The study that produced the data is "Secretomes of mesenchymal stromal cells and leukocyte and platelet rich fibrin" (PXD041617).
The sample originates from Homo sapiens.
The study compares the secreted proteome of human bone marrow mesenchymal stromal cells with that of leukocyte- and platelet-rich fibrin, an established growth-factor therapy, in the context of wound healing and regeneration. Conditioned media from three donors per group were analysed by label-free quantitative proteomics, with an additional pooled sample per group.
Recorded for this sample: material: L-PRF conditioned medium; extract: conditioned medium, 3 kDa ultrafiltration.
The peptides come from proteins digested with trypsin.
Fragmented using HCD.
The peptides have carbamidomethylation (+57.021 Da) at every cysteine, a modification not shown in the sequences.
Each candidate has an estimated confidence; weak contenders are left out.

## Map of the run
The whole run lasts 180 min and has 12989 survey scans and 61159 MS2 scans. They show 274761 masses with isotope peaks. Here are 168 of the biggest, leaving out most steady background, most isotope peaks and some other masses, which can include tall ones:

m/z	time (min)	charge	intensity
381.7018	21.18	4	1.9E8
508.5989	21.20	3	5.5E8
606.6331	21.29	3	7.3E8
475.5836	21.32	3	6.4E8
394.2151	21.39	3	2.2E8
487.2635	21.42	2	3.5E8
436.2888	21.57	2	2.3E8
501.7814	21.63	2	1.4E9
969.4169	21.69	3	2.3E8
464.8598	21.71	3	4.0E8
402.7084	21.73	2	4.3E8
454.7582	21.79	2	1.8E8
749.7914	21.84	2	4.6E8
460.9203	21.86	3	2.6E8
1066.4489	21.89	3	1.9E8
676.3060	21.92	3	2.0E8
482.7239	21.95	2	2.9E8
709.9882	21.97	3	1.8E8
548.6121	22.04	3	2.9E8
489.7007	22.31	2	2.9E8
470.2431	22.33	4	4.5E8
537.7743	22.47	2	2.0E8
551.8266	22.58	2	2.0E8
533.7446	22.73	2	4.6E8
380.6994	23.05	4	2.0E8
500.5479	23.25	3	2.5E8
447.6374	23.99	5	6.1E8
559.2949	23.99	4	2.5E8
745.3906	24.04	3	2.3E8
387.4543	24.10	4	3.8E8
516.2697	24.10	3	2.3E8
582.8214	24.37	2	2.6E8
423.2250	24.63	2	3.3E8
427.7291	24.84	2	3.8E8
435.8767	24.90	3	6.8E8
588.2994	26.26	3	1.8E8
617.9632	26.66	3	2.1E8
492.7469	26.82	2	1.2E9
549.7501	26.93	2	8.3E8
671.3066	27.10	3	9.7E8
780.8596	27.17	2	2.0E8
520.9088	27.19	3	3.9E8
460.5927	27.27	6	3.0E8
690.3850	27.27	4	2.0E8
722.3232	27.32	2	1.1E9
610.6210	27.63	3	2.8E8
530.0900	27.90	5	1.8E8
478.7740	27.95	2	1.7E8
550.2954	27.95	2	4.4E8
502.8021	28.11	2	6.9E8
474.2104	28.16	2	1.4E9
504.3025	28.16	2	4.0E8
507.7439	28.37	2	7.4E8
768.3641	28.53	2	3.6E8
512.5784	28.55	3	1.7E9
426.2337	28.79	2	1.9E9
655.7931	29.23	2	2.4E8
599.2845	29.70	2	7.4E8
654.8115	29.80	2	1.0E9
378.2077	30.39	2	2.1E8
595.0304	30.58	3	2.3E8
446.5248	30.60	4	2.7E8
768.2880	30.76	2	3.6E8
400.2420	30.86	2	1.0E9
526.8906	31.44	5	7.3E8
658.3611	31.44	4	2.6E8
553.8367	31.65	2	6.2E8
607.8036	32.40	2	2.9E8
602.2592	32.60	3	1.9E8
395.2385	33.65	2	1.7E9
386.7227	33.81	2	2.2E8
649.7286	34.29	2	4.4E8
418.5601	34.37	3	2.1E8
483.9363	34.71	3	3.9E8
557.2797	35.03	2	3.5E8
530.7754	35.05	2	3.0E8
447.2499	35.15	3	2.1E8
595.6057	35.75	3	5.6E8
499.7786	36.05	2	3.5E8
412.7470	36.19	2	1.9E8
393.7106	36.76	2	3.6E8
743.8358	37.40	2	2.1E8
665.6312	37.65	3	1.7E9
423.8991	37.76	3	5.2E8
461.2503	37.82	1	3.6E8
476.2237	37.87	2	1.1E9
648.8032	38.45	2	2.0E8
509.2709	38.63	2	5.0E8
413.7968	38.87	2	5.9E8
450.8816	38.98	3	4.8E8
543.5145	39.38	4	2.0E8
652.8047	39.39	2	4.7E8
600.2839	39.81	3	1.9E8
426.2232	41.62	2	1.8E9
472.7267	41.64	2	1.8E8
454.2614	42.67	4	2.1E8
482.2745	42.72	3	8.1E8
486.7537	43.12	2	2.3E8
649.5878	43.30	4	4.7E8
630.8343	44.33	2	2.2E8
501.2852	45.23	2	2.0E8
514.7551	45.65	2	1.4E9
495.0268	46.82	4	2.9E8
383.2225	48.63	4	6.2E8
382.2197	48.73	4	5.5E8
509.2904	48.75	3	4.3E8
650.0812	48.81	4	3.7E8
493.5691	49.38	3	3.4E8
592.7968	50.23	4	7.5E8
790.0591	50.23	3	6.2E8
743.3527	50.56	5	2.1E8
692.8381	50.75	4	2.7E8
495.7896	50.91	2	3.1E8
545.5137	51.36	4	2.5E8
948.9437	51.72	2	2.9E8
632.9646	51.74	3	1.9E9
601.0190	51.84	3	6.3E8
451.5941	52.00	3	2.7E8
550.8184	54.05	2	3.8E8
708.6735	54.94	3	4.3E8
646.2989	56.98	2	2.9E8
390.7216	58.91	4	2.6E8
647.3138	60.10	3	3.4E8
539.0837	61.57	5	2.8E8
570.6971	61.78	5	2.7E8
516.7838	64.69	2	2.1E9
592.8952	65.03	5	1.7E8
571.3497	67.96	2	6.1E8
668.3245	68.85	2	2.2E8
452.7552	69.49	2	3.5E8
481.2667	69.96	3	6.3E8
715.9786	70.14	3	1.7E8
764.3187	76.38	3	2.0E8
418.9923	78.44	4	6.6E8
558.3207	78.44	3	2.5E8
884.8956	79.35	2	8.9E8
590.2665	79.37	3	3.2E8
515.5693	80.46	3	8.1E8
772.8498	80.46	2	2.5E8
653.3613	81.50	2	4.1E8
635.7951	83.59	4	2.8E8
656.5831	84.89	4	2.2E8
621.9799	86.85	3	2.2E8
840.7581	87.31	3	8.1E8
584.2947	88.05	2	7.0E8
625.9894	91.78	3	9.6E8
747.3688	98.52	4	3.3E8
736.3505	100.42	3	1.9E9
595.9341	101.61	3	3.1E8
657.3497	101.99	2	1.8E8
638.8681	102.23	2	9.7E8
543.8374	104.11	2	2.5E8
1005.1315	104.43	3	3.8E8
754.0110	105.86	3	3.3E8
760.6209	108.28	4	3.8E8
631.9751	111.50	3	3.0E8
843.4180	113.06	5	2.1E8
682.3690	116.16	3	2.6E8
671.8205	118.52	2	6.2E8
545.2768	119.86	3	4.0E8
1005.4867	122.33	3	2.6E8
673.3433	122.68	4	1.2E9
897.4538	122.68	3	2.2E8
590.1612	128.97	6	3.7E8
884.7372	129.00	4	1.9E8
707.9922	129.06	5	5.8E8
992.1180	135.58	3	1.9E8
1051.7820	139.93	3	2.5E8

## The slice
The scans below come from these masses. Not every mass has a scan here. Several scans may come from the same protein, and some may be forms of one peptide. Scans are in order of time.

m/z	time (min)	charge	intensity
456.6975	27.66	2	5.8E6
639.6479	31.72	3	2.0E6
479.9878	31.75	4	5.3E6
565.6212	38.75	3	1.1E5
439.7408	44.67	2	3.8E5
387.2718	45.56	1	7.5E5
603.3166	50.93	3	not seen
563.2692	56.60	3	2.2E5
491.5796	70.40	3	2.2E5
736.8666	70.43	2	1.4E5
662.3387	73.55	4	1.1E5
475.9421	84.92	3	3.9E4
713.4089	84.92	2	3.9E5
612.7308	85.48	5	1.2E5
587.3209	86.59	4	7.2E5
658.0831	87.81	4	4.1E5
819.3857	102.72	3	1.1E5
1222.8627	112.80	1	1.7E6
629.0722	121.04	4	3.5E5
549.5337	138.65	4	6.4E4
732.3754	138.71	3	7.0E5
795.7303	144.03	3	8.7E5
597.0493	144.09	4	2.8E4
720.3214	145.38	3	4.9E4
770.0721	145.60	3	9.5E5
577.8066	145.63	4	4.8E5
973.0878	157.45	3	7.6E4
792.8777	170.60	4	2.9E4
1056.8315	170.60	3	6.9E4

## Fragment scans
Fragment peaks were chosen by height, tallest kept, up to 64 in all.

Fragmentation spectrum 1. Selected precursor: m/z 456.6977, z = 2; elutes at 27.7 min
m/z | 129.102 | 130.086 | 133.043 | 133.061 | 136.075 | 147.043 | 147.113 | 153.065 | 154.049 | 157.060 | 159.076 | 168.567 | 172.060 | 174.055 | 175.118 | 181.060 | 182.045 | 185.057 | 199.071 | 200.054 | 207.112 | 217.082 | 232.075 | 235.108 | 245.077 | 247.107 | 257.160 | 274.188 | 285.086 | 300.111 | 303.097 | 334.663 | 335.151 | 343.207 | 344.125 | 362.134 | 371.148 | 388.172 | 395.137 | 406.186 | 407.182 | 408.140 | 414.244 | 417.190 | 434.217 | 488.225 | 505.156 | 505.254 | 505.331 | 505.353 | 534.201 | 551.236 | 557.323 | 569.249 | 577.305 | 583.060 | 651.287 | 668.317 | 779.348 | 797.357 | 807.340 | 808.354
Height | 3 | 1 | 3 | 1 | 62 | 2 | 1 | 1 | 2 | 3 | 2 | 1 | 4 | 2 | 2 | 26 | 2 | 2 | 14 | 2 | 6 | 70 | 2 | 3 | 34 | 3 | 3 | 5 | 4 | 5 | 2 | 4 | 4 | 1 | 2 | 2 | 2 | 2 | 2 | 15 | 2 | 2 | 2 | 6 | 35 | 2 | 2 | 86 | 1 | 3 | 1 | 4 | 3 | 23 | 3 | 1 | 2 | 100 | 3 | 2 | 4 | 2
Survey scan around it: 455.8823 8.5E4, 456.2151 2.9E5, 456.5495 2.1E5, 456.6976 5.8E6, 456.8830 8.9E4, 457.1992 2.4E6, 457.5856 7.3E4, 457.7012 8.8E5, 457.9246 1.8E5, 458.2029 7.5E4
Sequence: DEYACRV (99%)
What each peak is:
ion	m/z
immonium C(cam)	133.043
immonium Y	136.075
internal YA-CO	207.112
a2	217.082
internal AC	232.075
internal YA	235.108
b2	245.077
y2-NH3	257.160
y2	274.188
y5 2+	334.663
internal YAC	395.137
b3	408.140
y3-NH3	417.190
y3	434.217
y4-NH3	488.225
y4	505.254
internal YACR	551.236
y5-NH3	651.287
y5	668.317
y6-H2O	779.348
y6	797.357

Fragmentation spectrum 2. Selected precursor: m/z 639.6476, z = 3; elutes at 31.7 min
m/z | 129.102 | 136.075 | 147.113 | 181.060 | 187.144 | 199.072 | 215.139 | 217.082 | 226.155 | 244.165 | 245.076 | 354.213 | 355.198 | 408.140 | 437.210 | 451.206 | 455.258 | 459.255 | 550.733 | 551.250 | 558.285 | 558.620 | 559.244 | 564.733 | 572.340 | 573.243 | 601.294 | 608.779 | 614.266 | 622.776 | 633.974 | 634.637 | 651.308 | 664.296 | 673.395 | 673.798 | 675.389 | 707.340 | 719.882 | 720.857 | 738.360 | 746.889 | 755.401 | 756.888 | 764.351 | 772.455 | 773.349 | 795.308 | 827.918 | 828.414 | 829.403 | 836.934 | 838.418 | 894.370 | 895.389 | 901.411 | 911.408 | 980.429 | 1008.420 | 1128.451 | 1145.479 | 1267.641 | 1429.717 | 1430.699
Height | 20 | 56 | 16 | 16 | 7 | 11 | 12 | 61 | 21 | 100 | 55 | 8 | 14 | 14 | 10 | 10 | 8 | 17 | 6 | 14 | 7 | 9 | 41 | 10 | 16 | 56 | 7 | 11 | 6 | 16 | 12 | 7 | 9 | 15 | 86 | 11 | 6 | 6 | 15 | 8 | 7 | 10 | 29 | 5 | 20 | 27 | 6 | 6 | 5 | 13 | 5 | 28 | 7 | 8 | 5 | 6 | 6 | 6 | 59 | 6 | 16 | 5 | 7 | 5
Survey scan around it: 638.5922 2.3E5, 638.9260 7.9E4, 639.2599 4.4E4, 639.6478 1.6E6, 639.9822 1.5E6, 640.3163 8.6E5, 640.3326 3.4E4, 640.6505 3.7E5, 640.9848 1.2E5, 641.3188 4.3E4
Compared with scan 1, the neutral mass is about 1004.54 Da heavier. The peaks in common include scan 1's b2 and b3. Moved by the same mass, divided by the ion's charge: scan 1's y5 2+ to 836.934 (y14 2+ here).
Sequence: DEYACRVNHVTLSQPK (99%)
What each peak is:
ion	m/z
y1-H2O	129.102
immonium Y	136.075
y1	147.113
internal TL-CO	187.144
internal TL	215.139
a2	217.082
y2-H2O	226.155
y2	244.165
b2	245.076
y3-H2O	354.213
y3-NH3	355.198
b3	408.140
y8 2+	455.258
y4	459.255
b9-NH3 2+	564.733
y5	572.340
b9 2+	573.243
b10-NH3 2+	614.266
b10 2+	622.776
prec-NH3 3+	633.974
b11-H2O 2+	664.296
y12 2+	719.882
y13-NH3 2+	746.889
y13 2+	755.401
b13-H2O 2+	764.351
y7	772.455
b6	795.308
y14-NH3 2+	828.414
y14 2+	836.934
b7	894.370
a8	980.429
b8	1008.420
b9-NH3	1128.451
b9	1145.479

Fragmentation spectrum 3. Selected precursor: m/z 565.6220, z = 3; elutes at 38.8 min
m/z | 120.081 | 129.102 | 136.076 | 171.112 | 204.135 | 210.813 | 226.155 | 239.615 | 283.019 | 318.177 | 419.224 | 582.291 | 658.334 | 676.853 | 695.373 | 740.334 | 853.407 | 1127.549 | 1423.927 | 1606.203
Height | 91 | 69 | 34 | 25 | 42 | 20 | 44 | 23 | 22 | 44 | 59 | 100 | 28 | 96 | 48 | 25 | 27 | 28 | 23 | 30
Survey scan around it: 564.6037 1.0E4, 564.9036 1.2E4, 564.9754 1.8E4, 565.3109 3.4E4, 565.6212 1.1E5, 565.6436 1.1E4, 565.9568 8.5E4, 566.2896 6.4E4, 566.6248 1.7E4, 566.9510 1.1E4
Sequence: IGGDPKGNNFLYTNGK (99%)
What each peak is:
ion	m/z
immonium F	120.081
y1-H2O	129.102
immonium Y	136.076
b2	171.112
y2	204.135
internal PK	226.155
y3	318.177
y4	419.224
y5	582.291
internal PKGNNF	658.334
y12 2+	676.853
y6	695.373
b9	853.407
y10	1127.549

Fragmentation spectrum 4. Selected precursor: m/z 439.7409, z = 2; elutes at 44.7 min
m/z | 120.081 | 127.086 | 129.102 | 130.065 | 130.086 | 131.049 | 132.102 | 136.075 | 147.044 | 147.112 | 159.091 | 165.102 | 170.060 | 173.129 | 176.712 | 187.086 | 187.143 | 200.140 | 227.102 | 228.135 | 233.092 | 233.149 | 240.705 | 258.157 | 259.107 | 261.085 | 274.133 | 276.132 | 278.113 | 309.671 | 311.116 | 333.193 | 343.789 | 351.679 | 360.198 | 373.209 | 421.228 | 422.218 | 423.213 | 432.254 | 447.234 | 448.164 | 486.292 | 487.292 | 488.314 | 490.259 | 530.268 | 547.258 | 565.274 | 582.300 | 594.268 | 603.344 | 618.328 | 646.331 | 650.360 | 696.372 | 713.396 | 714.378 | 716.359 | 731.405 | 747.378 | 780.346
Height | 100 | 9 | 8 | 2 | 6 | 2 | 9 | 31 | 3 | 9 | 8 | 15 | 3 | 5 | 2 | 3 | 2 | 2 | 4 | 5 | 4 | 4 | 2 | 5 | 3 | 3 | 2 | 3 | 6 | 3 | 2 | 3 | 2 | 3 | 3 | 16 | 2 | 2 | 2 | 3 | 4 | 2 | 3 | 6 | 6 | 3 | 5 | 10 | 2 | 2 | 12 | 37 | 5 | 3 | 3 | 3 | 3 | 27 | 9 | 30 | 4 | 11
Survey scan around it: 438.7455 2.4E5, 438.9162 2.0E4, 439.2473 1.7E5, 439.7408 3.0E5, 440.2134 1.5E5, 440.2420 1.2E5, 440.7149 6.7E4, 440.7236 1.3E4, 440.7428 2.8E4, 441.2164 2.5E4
Sequence: FQDRVTI (99%)
What each peak is:
ion	m/z
immonium F	120.081
y1	132.102
y2	233.149
b2-NH3	259.107
b4 2+	274.133
b2	276.132
y4	488.314
b4	547.258
y5	603.344
b5	646.331
y6-H2O	713.396
y6-NH3	714.378
y6	731.405
b6	747.378

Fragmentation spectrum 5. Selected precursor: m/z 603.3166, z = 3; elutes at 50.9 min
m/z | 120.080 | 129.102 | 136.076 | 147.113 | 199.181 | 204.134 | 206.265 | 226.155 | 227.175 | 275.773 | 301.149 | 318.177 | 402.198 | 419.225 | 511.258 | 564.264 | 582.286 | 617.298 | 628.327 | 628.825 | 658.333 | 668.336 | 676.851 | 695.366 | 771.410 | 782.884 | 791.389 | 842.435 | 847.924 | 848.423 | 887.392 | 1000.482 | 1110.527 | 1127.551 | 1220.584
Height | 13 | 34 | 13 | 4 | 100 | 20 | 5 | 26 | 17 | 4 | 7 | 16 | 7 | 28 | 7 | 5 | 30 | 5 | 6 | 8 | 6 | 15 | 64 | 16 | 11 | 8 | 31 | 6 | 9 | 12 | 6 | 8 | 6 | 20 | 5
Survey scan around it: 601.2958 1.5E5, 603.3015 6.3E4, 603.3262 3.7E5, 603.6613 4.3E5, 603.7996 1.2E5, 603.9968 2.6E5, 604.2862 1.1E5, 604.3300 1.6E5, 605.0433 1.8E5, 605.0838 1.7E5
Relative to scan 3, this peptide measures about 113.08 Da heavier. Recurring here: that scan's y2, y3, y4, y5, y6, y10 and y12 2+.
Sequence: IIGGDPKGNNFLYTNGK (99%)
What each peak is:
ion	m/z
immonium F	120.080
y1-H2O	129.102
immonium Y	136.076
y1	147.113
a2	199.181
y2	204.134
internal PK	226.155
b2	227.175
y3-NH3	301.149
y3	318.177
y4-NH3	402.198
y4	419.225
y5	582.286
y11 2+	628.327
y11 2+ M+1	628.825
internal PKGNNF	658.333
y12-NH3 2+	668.336
y12 2+	676.851
y6	695.366
y15-NH3 2+	782.884
y15 2+	791.389
y7	842.435
y16 2+	847.924
y16 2+ M+1	848.423
y10-NH3	1110.527
y10	1127.551

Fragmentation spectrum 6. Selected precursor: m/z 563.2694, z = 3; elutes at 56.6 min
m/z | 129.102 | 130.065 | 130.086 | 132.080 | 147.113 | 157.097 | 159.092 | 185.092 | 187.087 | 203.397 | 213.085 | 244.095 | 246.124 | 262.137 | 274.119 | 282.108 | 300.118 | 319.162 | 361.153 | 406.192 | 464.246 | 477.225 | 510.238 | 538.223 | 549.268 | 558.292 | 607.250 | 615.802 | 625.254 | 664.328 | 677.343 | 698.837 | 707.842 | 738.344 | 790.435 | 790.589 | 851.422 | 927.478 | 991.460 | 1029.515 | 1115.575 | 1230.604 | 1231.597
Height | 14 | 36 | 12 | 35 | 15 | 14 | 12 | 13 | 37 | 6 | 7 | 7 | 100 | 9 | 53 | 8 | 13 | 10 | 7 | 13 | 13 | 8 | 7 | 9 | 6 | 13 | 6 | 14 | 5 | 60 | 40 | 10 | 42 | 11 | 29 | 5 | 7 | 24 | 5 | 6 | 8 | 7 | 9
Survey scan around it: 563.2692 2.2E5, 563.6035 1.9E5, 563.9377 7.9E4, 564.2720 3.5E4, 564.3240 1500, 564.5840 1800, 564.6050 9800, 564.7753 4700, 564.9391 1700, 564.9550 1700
Sequence: SWSPDSTHLLSASGDK (99%)
What each peak is:
ion	m/z
y1-H2O	129.102
y1-NH3	130.086
y1	147.113
internal SP-CO	157.097
immonium W	159.092
internal SP	185.092
internal PD	213.085
a2	246.124
y2	262.137
b2	274.119
internal SPD-H2O	282.108
internal SPD	300.118
y3	319.162
b3	361.153
y4	406.192
y9 2+	464.246
y5	477.225
internal PDSTH	538.223
y11 2+	558.292
y12 2+	615.802
y13 2+	664.328
y7	677.343
y14-H2O 2+	698.837
y14 2+	707.842
y8	790.435
y9	927.478
y11	1115.575
y12	1230.604
y12 M+1	1231.597

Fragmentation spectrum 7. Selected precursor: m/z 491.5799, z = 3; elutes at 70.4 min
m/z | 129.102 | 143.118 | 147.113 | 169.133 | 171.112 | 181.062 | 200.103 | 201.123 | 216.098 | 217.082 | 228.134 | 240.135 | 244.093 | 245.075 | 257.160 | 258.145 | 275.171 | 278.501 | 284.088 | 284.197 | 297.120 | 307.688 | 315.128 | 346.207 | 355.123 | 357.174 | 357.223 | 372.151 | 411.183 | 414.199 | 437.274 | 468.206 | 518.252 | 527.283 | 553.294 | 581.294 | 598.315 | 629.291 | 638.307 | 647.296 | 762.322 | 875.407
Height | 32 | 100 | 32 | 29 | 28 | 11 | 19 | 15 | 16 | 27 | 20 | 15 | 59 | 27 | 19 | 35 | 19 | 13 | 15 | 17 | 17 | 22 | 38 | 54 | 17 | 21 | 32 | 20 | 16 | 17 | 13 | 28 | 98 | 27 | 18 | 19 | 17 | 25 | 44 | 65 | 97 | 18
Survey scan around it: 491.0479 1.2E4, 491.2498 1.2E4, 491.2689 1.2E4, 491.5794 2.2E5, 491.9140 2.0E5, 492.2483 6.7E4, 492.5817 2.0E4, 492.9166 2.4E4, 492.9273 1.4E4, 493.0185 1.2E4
Sequence: GLINEALDEGDAQK (99%)
What each peak is:
ion	m/z
y1-H2O	129.102
a2	143.118
y1	147.113
b2	171.112
internal AQ	200.103
internal NE-CO	216.098
internal DE-CO	217.082
internal IN	228.134
internal NE	244.093
internal DE	245.075
y2-H2O	257.160
y2-NH3	258.145
y2	275.171
b3	284.197
internal NEA-H2O	297.120
internal NEA	315.128
y3	346.207
internal INE	357.174
internal GDAQ	372.151
y5	518.252
b5	527.283
b6-NH3	581.294
b6	598.315
y6-H2O	629.291
y6	647.296
y7	762.322
y8	875.407

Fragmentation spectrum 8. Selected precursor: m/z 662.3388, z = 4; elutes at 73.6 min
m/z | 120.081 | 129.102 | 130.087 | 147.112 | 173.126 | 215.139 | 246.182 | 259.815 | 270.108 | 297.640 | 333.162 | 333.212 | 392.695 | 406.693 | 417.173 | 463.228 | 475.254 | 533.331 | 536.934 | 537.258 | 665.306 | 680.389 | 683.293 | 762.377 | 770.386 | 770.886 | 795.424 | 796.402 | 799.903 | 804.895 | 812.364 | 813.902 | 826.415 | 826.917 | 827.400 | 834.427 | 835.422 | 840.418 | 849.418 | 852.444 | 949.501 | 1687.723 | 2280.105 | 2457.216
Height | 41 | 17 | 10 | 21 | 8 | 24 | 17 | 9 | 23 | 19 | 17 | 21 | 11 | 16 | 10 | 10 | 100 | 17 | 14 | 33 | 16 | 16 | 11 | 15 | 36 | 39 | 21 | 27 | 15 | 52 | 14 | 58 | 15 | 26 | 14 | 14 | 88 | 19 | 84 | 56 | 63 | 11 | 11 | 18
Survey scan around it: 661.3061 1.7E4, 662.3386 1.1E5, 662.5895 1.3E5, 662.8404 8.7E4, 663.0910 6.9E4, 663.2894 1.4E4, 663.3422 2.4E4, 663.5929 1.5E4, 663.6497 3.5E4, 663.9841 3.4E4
Sequence: QRHDGAFLIRESESAPGDFSLSVK (98%)
What each peak is:
ion	m/z
immonium F	120.081
y1-H2O	129.102
y1-NH3	130.087
y1	147.112
y4-NH3 2+	215.139
y2	246.182
internal PGD	270.108
b5 2+	297.640
b6 2+	333.162
y3	333.212
b7 2+	406.693
internal PGDF	417.173
b8 2+	463.228
y9 2+	475.254
y5	533.331
y15 3+	536.934
b4	537.258
b6	665.306
y6	680.389
b13 2+	770.386
b13 2+ M+1	770.886
y7	795.424
y15 2+	804.895
b7	812.364
b14 2+	813.902
y8-H2O	834.427
y8-NH3	835.422
b15-H2O 2+	840.418
b15 2+	849.418
y8	852.444
y9	949.501

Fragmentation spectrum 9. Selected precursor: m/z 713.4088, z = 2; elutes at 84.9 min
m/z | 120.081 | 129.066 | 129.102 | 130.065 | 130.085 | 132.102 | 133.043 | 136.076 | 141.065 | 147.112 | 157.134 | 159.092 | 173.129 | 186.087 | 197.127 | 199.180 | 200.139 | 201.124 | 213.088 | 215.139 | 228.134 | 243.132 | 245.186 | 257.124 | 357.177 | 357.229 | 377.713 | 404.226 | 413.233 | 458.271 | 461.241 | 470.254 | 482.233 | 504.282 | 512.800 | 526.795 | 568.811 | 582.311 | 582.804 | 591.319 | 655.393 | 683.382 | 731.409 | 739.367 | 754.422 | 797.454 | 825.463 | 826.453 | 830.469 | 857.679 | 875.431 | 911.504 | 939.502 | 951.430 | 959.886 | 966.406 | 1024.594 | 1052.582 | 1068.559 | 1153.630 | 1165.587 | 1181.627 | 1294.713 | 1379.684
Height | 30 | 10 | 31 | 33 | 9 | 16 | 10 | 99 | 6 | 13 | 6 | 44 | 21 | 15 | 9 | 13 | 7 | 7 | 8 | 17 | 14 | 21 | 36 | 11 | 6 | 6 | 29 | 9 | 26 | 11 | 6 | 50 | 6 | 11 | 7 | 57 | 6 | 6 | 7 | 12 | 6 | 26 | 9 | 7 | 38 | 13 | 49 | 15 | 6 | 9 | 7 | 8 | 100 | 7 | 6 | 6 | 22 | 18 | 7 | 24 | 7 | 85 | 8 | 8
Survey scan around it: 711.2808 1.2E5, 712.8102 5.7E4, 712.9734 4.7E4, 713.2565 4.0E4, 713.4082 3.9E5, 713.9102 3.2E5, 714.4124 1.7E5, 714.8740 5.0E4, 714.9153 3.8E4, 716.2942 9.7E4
Sequence: TVRTPGAAANLELI (99%)
What each peak is:
ion	m/z
internal GA	129.066
y1	132.102
a2	173.129
internal AN	186.087
internal NL-CO	200.139
b2	201.124
internal LE-CO	215.139
internal NL	228.134
internal LE	243.132
y2	245.186
internal AAN	257.124
internal NLE	357.177
b3	357.229
b8 2+	377.713
b9-H2O 2+	404.226
b9 2+	413.233
b4	458.271
b10 2+	470.254
internal PGAAAN	482.233
b11 2+	526.795
b12-H2O 2+	582.311
b12-NH3 2+	582.804
b12 2+	591.319
a7	655.393
b7	683.382
b8	754.422
b9	825.463
a10	911.504
b10	939.502
a11	1024.594
b11	1052.582
a12	1153.630
b12	1181.627
b13	1294.713

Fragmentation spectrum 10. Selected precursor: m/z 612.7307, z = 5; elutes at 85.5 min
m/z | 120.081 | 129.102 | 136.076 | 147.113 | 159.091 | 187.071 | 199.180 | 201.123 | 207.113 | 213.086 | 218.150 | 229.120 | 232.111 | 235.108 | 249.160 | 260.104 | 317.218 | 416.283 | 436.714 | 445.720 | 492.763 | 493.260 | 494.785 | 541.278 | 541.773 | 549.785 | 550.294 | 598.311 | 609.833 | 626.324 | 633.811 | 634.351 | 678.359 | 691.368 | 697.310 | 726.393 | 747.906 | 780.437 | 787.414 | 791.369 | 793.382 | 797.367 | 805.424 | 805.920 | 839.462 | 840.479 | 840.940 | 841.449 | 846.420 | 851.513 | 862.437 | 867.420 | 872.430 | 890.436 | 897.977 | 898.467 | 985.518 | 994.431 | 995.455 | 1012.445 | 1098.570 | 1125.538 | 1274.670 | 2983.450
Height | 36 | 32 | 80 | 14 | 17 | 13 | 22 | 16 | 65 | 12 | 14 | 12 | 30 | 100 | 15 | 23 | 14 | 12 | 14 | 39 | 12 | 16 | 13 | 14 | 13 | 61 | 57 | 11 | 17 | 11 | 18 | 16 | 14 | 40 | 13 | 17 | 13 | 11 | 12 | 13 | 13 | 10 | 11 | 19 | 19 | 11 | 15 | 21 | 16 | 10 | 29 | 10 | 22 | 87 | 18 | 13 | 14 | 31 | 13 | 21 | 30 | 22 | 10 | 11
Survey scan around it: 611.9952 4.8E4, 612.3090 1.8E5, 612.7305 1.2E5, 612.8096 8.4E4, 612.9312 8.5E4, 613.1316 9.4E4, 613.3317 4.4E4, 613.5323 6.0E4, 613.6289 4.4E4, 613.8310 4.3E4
Sequence: CVILRNIDNPALADIYTEHAHQVVVAK (99%)
What each peak is:
ion	m/z
y1-H2O	129.102
immonium Y	136.076
y1	147.113
y2-NH3	201.123
y2	218.150
a2	232.111
b2	260.104
y3	317.218
y4	416.283
b8 2+	492.763
y9 2+	494.785
b9-NH3 2+	541.278
b9 2+	549.785
y10-H2O 2+	550.294
b10 2+	598.311
y11 2+	609.833
y12 2+	691.368
y13 2+	747.906
y14 2+	805.424
y14 2+ M+1	805.920
y15 2+	840.940
y15 2+ M+1	841.449
y8	851.513
b9	1098.570

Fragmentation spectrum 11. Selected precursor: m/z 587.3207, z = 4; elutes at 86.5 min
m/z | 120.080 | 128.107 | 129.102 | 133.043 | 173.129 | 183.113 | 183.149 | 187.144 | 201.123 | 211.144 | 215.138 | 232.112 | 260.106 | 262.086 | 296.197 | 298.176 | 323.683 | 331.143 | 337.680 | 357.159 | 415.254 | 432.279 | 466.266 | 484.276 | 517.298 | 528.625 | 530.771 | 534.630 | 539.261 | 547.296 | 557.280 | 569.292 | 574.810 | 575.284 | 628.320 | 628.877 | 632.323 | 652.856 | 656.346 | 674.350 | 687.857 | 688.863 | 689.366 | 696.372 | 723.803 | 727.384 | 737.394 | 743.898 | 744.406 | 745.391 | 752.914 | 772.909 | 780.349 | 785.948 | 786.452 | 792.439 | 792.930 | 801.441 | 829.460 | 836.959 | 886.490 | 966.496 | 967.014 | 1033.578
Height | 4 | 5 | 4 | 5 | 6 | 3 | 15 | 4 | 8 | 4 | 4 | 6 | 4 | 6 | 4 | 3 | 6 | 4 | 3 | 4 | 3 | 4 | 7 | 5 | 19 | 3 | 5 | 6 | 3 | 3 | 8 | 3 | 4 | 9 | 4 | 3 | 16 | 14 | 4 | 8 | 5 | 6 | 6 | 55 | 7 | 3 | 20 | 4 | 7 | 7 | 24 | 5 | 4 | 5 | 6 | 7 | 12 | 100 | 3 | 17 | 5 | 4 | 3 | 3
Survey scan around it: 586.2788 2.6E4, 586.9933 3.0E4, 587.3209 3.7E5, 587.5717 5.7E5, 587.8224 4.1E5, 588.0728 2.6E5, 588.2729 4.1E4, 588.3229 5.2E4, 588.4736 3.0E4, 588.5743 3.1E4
Sequence: VTLTCVAPLSGVDFQLRRGEK (99%)
What each peak is:
ion	m/z
immonium F	120.080
y1-H2O	129.102
immonium C(cam)	133.043
a2	173.129
b2-H2O	183.113
internal PL-CO	183.149
internal TL-CO	187.144
b2	201.123
internal PL	211.144
internal TL	215.138
internal CV-CO	232.112
internal CV	260.106
internal TC	262.086
b3-H2O	296.197
internal PLS	298.176
internal CVA	331.143
b4	415.254
y8 2+	517.298
y14 3+	534.630
b5-H2O	557.280
internal PLSGVD	569.292
y9 2+	574.810
b5	575.284
y11 2+	652.856
b6-H2O	656.346
b6	674.350
y12-NH3 2+	687.857
y12 2+	696.372
b7-H2O	727.384
y13-NH3 2+	744.406
b7	745.391
y13 2+	752.914
y14-H2O 2+	792.439
y14-NH3 2+	792.930
y14 2+	801.441
y15 2+	836.959
y16 2+	886.490

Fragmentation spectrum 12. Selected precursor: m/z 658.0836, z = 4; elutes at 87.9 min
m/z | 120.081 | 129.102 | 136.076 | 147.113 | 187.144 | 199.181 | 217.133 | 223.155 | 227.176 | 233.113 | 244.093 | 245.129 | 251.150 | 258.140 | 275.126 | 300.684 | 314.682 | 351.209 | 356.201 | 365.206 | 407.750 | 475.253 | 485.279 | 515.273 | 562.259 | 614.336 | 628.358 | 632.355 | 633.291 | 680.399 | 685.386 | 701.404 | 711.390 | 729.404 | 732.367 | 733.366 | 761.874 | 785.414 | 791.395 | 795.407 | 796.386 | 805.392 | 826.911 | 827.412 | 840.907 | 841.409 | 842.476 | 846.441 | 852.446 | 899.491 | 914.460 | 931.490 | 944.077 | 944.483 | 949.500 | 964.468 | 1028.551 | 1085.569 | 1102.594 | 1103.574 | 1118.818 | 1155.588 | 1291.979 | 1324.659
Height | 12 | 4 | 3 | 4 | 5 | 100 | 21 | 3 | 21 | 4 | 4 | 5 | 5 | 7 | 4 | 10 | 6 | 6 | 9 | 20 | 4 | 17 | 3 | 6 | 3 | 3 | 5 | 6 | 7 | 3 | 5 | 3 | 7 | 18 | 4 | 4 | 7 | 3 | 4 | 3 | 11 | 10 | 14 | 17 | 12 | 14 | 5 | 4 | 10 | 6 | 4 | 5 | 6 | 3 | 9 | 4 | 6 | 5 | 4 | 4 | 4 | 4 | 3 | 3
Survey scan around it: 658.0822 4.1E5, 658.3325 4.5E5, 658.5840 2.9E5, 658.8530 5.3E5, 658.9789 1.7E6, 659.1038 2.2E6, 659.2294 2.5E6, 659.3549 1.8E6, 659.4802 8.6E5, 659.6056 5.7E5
Sequence: Q[-17.0265]RHDGAFLIRESESAPGDFSLSVK (25%)
What each peak is:
ion	m/z
immonium F	120.081
y1-H2O	129.102
y1	147.113
y9 2+	475.253
y6	680.399
b13 2+	761.874
b14-H2O 2+	796.386
b14 2+	805.392
b15 2+	840.907
b15 2+ M+1	841.409
y8	852.446
y9-H2O	931.490
y9	949.500

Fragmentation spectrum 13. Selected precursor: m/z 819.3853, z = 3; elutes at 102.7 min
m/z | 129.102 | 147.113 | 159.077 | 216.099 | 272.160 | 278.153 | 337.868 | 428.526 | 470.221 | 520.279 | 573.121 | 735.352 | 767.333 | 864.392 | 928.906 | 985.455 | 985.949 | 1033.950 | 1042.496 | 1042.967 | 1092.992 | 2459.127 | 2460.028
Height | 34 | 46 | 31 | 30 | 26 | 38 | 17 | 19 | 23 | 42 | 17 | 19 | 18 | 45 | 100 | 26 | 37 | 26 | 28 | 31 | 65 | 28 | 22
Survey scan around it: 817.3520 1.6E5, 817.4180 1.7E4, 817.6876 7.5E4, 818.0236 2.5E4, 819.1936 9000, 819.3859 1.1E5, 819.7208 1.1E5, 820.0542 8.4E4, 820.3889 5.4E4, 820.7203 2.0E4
Sequence: TGLTNIEEENCQRYLDELMK (90%)
What each peak is:
ion	m/z
y1-H2O	129.102
y1	147.113
b2	159.077
internal TN	216.099
b3	272.160
y2	278.153
b5-NH3	470.221
y4	520.279
y11 2+	735.352
y13 2+	864.392
y14 2+	928.906
y15 2+	985.455
y15 2+ M+1	985.949
y16-NH3 2+	1033.950
y17 2+	1092.992

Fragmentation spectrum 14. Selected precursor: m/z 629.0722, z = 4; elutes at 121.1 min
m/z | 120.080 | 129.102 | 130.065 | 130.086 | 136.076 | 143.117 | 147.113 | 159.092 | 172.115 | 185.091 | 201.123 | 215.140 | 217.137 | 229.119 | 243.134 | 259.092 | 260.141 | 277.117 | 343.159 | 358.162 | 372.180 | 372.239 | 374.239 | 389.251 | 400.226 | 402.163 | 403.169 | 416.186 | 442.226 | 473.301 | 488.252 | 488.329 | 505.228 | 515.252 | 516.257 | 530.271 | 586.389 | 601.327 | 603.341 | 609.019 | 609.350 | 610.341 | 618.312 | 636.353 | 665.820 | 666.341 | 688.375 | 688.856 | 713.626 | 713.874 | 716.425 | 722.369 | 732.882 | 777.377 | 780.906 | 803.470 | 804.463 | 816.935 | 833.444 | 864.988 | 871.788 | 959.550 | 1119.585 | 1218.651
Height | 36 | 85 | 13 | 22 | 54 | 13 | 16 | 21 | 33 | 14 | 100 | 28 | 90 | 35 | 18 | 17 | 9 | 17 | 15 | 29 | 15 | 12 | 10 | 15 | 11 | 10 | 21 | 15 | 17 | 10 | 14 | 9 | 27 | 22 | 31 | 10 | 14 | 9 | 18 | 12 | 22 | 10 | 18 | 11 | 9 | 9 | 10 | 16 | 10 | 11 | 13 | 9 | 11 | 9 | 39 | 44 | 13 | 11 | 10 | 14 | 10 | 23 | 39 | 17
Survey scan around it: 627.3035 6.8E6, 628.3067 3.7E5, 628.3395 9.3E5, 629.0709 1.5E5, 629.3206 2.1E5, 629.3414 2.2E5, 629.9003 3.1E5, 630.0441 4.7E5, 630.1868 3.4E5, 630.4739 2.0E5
Sequence: DIEFIYTAPSSAVCGVSLDVGGKK (99%)
What each peak is:
ion	m/z
immonium F	120.080
y1-H2O	129.102
y1-NH3	130.086
immonium Y	136.076
y1	147.113
internal PS	185.091
a2	201.123
internal IE-CO	215.140
b2	229.119
internal IE	243.134
internal EF	277.117
internal APSS	343.159
b3	358.162
y4	389.251
internal PSSAV	442.226
b4	505.228
y6	603.341
b5	618.312
y14 2+	688.856
y7	716.425
y16 2+	780.906
y8	803.470
y10	959.550
y11	1119.585
y12	1218.651

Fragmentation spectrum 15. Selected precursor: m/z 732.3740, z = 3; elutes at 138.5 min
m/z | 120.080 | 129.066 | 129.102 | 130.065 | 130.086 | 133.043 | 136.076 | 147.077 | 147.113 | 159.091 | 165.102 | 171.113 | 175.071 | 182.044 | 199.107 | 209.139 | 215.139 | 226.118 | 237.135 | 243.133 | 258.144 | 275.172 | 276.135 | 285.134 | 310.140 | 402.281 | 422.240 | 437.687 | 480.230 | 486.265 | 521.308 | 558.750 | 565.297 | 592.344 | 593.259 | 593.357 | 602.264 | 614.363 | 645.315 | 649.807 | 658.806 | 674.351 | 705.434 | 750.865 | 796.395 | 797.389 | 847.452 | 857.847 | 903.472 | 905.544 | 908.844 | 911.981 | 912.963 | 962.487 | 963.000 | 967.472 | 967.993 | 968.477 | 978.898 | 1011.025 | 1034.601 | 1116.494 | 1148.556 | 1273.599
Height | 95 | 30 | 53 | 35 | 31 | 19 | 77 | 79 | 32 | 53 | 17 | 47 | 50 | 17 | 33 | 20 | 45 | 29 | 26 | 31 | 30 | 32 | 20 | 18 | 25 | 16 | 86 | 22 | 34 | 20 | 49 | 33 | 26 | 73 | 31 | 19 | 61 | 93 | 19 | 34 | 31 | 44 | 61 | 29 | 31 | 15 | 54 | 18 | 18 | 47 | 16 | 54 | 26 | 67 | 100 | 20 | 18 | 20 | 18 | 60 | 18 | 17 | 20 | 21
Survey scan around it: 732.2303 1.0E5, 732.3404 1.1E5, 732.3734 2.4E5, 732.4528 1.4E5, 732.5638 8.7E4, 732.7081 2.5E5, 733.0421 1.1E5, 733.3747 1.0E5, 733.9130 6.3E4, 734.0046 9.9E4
Sequence: SSPTETERCIESLIAVFQK (99%)
What each peak is:
ion	m/z
immonium F	120.080
y1-H2O	129.102
y1-NH3	130.086
immonium C(cam)	133.043
a2	147.077
y1	147.113
b2	175.071
y2-NH3	258.144
y2	275.172
y3	422.240
y4	521.308
y5	592.344
y17 3+	674.351
y6	705.434
y14 2+	847.452
y8	905.544
y15 2+	911.981
y16 2+	962.487
y17 2+	1011.025

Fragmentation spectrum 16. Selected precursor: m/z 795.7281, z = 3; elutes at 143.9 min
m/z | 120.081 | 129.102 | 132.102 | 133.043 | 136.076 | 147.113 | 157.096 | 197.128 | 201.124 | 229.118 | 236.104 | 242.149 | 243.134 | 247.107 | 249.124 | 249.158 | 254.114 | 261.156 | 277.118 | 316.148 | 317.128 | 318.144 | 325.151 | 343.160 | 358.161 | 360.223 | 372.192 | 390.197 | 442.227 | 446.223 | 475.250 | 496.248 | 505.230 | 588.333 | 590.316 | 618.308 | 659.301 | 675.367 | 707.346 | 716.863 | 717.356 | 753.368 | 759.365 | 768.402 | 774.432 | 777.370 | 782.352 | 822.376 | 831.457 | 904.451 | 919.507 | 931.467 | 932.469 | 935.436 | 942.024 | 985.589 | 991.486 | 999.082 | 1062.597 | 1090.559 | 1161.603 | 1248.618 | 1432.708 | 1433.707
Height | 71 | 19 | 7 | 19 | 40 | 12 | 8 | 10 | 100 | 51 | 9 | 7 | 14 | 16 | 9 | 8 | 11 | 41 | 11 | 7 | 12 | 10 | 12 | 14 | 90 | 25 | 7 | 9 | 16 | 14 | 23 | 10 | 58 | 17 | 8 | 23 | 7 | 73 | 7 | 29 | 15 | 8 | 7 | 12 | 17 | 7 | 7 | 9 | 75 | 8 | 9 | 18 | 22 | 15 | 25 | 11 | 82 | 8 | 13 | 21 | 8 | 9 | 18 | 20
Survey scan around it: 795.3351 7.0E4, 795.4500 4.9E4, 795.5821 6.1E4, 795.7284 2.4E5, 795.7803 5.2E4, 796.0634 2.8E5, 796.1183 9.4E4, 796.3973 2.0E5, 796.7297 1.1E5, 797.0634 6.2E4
Against scan 14, this peptide measures about 128.10 Da lighter. Shared peaks include that scan's b2, b3, b4, b5 and y1. Moved by the same mass: scan 14's y4 to 261.156 (y3 here), y6 to 475.250 (y5 here), y7 to 588.333 (y6 here), y8 to 675.367 (y7 here), y10 to 831.457 (y9 here).
Sequence: DIEFIYTAPSSAVCGVSLDVGGK (99%)
What each peak is:
ion	m/z
immonium F	120.081
y1-H2O	129.102
immonium C(cam)	133.043
immonium Y	136.076
y1	147.113
internal GV	157.096
a2	201.124
b2	229.118
internal IE	243.134
internal EF-CO	249.124
y3	261.156
internal EF	277.118
internal SLD	316.148
internal VCG	317.128
internal APSS	343.160
b3	358.161
y4	360.223
internal PSSAV	442.227
y5	475.250
y10 2+	496.248
b4	505.230
y6	588.333
a5	590.316
b5	618.308
y7	675.367
y15 2+	716.863
y8	774.432
y9	831.457
y19-NH3 2+	932.469
y10	991.486
y11	1090.559
y12	1161.603
y13	1248.618
y15	1432.708
y15 M+1	1433.707

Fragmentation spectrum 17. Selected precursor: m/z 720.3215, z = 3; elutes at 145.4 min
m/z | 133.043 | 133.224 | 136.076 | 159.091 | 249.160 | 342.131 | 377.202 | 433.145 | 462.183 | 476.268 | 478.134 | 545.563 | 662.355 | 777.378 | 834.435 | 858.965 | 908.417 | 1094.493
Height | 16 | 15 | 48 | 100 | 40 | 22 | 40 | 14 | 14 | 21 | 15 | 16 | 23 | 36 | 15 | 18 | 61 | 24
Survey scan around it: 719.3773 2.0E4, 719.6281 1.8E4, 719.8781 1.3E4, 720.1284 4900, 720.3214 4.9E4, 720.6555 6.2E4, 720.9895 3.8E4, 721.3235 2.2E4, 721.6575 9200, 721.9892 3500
Sequence: YISSPDECLWMDWVTEK (90%)
What each peak is:
ion	m/z
immonium C(cam)	133.043
immonium Y	136.076
immonium W	159.091
a2	249.160
internal PDE	342.131
y3	377.202
y4	476.268
y5	662.355
y6	777.378
y7	908.417
y8	1094.493

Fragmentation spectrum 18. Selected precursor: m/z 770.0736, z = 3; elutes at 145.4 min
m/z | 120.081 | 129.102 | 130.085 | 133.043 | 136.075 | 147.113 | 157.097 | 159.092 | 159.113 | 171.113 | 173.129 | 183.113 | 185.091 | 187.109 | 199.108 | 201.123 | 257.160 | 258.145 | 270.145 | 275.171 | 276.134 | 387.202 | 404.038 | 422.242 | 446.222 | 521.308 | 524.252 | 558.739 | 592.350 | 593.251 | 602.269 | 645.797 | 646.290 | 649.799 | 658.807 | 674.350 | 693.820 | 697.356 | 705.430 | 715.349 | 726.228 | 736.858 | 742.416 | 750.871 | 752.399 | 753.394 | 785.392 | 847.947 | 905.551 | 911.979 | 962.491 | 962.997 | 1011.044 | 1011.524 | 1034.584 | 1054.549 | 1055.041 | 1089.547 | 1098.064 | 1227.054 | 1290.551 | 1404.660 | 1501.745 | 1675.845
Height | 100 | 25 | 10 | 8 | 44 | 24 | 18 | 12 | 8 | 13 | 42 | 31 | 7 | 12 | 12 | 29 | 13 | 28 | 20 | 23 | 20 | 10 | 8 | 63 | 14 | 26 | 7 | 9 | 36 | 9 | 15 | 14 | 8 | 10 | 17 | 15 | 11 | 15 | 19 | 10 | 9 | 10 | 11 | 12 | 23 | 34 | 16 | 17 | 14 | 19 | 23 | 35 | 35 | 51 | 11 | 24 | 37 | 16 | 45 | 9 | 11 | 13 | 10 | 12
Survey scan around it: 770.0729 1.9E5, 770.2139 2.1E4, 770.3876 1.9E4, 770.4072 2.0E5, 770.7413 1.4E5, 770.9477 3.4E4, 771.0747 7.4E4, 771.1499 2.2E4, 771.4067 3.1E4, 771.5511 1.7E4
Compared with scan 15, the neutral mass is about 113.10 Da heavier. Shared peaks include that scan's y3, y4, y5, y6, y8, y15 2+, y16 2+ and y17 3+.
Sequence: ISSPTETERCIESLIAVFQK (90%)
What each peak is:
ion	m/z
immonium F	120.081
y1-H2O	129.102
y1-NH3	130.085
immonium C(cam)	133.043
y1	147.113
internal SP-CO	157.097
internal AV	171.113
a2	173.129
b2-H2O	183.113
internal SP	185.091
internal PT	199.108
b2	201.123
y2-H2O	257.160
y2-NH3	258.145
b3-H2O	270.145
y2	275.171
internal FQ	276.134
internal TER	387.202
y3	422.242
y4	521.308
y5	592.350
y17 3+	674.350
b12-NH3 2+	693.820
y6	705.430
y8	905.551
y15 2+	911.979
y16 2+	962.491
y16 2+ M+1	962.997
y9	1034.584
y18 2+	1054.549
y19-NH3 2+	1089.547
y19 2+	1098.064

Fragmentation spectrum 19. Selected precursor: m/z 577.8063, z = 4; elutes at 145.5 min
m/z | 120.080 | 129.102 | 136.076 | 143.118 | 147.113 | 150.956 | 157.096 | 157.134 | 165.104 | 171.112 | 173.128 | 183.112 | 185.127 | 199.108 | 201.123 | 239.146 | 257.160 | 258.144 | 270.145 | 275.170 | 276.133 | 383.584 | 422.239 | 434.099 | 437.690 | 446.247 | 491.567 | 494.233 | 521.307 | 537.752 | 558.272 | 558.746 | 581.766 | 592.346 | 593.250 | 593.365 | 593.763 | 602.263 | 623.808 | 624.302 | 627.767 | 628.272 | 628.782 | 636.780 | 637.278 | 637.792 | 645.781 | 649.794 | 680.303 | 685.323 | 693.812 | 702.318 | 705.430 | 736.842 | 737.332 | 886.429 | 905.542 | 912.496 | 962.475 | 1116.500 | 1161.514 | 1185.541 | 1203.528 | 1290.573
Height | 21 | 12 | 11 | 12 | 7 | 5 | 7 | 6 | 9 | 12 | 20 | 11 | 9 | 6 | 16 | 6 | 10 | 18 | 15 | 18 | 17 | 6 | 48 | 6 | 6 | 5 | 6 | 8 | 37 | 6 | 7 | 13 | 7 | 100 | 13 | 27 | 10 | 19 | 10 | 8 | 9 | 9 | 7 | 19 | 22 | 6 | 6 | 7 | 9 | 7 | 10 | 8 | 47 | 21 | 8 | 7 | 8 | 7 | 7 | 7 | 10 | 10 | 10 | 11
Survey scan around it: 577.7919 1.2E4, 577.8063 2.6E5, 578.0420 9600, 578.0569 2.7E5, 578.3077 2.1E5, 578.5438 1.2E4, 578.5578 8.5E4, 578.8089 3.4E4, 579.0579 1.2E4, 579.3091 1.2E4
Same neutral mass as scan 18, in a different charge state and at about the same time. Shared peaks include scan 18's b2, y1, y2, y3, y4, y5, y6 and y8.
Sequence: ISSPTETERCIESLIAVFQK (90%)
What each peak is:
ion	m/z
immonium F	120.080
y1-H2O	129.102
internal AV-CO	143.118
y1	147.113
internal IA-CO	157.134
internal AV	171.112
a2	173.128
b2-H2O	183.112
internal IA	185.127
internal PT	199.108
b2	201.123
y2-H2O	257.160
y2-NH3	258.144
b3-H2O	270.145
y2	275.170
internal FQ	276.133
y3	422.239
y4	521.307
y5	592.346
b12-NH3 2+	693.812
b12 2+	702.318
y6	705.430
b13-H2O 2+	736.842
b13-NH3 2+	737.332
y8	905.542
b10	1161.514

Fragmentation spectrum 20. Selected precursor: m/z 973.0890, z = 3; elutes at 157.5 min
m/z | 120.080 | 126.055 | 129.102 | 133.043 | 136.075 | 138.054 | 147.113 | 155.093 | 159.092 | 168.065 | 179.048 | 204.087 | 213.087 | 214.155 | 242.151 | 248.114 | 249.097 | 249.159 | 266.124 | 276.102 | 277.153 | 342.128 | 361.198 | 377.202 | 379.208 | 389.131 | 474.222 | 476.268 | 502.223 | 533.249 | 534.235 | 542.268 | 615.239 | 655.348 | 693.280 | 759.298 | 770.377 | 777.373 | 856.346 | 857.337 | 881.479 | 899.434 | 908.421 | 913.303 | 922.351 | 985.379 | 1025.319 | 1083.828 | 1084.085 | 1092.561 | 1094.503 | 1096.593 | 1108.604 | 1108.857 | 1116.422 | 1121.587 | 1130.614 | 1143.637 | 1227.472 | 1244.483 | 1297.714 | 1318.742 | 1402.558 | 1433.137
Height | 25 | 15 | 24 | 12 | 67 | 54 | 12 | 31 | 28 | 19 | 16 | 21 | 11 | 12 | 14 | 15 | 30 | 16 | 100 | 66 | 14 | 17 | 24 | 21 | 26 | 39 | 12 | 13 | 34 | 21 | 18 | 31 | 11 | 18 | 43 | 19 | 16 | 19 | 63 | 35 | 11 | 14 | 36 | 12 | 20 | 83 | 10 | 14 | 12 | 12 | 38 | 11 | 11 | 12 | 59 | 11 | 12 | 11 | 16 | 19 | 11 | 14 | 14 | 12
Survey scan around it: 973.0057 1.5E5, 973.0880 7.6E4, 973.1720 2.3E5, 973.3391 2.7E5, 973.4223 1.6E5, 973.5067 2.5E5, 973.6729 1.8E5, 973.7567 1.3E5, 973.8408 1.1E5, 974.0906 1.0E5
Compared with scan 17, the neutral mass is about 758.30 Da heavier. Recurring here: scan 17's y3, y4, y6, y7 and y8.
Sequence: CPMIPCYISSPDECLWMDWVTEK (90%)
What each peak is:
ion	m/z
y1-H2O	129.102
a1	133.043
immonium Y	136.075
y1	147.113
immonium W	159.092
internal PDE	342.128
y3	377.202
b3	389.131
a4	474.222
y4	476.268
b4	502.223
internal IPCY	534.235
internal PDECL	615.239
b6	759.298
y6	777.373
y7	908.421
b7	922.351
y8	1094.503

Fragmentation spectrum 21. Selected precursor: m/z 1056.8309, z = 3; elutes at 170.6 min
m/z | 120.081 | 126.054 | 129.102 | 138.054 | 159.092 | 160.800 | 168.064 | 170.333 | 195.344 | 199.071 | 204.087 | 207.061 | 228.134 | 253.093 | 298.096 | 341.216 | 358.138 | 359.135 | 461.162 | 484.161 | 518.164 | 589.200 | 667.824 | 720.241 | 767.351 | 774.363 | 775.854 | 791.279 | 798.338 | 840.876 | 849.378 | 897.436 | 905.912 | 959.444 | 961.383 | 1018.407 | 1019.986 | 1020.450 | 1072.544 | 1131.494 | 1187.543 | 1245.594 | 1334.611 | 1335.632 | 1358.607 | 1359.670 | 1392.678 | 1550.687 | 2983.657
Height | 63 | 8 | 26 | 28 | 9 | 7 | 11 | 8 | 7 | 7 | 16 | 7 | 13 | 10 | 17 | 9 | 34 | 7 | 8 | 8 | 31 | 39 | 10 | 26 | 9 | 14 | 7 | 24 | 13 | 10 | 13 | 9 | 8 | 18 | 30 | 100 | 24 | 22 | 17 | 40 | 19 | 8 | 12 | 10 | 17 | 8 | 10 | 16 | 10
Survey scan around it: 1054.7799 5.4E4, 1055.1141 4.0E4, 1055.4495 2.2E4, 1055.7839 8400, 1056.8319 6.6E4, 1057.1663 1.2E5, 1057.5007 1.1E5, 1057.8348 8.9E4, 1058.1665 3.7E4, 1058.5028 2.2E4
Sequence: KLDTNSDGQLDFSEFLNLIGGLAMACHDS (99%)
What each peak is:
ion	m/z
immonium F	120.081
internal LN	228.134
internal HD	253.093
internal CH	298.096
internal LNL	341.216
y3	358.138
internal ACHD	484.161
y4	518.164
y5	589.200
b12 2+	667.824
y6	720.241
b14-NH3 2+	767.351
b7	774.363
b14 2+	775.854
y7	791.279
b15-NH3 2+	840.876
b15 2+	849.378
b16 2+	905.912
b9	959.444
y9	961.383
y10	1018.407
b10	1072.544
y11	1131.494
b11	1187.543
b12	1334.611
y13	1358.607
b14	1550.687

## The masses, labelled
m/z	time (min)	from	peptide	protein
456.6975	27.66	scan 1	DEYACRV	B2M
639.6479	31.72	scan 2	DEYACRVNHVTLSQPK	B2M
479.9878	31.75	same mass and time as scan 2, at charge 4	DEYACRVNHVTLSQPK	B2M
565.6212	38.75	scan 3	IGGDPKGNNFLYTNGK	WDR1
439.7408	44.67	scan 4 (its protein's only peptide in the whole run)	FQDRVTI	IGHV1-45 (rests on one peptide)
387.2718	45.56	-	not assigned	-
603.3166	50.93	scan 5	IIGGDPKGNNFLYTNGK	WDR1
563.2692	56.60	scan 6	SWSPDSTHLLSASGDK	WDR1
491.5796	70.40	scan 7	GLINEALDEGDAQK	IQGAP1
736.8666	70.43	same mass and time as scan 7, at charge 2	GLINEALDEGDAQK	IQGAP1
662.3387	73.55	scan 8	QRHDGAFLIRESESAPGDFSLSVK	GRB2
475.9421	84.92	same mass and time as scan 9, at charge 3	TVRTPGAAANLELI	A1BG
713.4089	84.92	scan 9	TVRTPGAAANLELI	A1BG
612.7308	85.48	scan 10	CVILRNIDNPALADIYTEHAHQVVVAK	WDR1
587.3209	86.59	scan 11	VTLTCVAPLSGVDFQLRRGEK	A1BG
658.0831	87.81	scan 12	Q[-17.0265]RHDGAFLIRESESAPGDFSLSVK (only a guess)	GRB2, if the peptide is right
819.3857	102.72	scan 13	TGLTNIEEENCQRYLDELMK	IQGAP1
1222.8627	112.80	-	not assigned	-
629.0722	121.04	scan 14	DIEFIYTAPSSAVCGVSLDVGGKK	TIMP2
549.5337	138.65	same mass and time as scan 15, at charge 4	SSPTETERCIESLIAVFQK	S100A11
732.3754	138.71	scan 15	SSPTETERCIESLIAVFQK	S100A11
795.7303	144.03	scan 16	DIEFIYTAPSSAVCGVSLDVGGK	TIMP2
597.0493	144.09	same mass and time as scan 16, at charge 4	DIEFIYTAPSSAVCGVSLDVGGK	TIMP2
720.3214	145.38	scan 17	YISSPDECLWMDWVTEK	TIMP2
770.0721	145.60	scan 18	ISSPTETERCIESLIAVFQK	S100A11
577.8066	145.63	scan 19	ISSPTETERCIESLIAVFQK	S100A11
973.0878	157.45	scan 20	CPMIPCYISSPDECLWMDWVTEK	TIMP2
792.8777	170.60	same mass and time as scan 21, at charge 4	KLDTNSDGQLDFSEFLNLIGGLAMACHDS	S100A11
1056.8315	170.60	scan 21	KLDTNSDGQLDFSEFLNLIGGLAMACHDS	S100A11

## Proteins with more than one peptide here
- Scans 1 and 2: 2 peptides of Beta-2-microglobulin (B2M, P61769). These scans cover residues 96-111 of its 119 residues.
- Scans 3, 5, 6 and 10: 4 peptides of WD repeat-containing protein 1 (WDR1, O75083). These scans cover residues 22-65 and 241-256 of its 606 residues.
- Scans 7 and 13: 2 peptides of Ras GTPase-activating-like protein IQGAP1 (IQGAP1, P46940). These scans cover residues 484-503 and 543-556 of its 1657 residues.
- Scans 9 and 11: 2 peptides of Alpha-1B-glycoprotein (A1BG, P04217). These scans cover residues 228-248 and 445-458 of its 495 residues.
- Scans 14, 16, 17 and 20: 4 peptides of Metalloproteinase inhibitor 2 (TIMP2, P16035). These scans cover residues 85-108 and 159-181 of its 220 residues.
- Scans 15, 18, 19 and 21: 3 peptides of Protein S100-A11 (S100A11, P31949). These scans cover residues 4-23 and 66-94 of its 105 residues.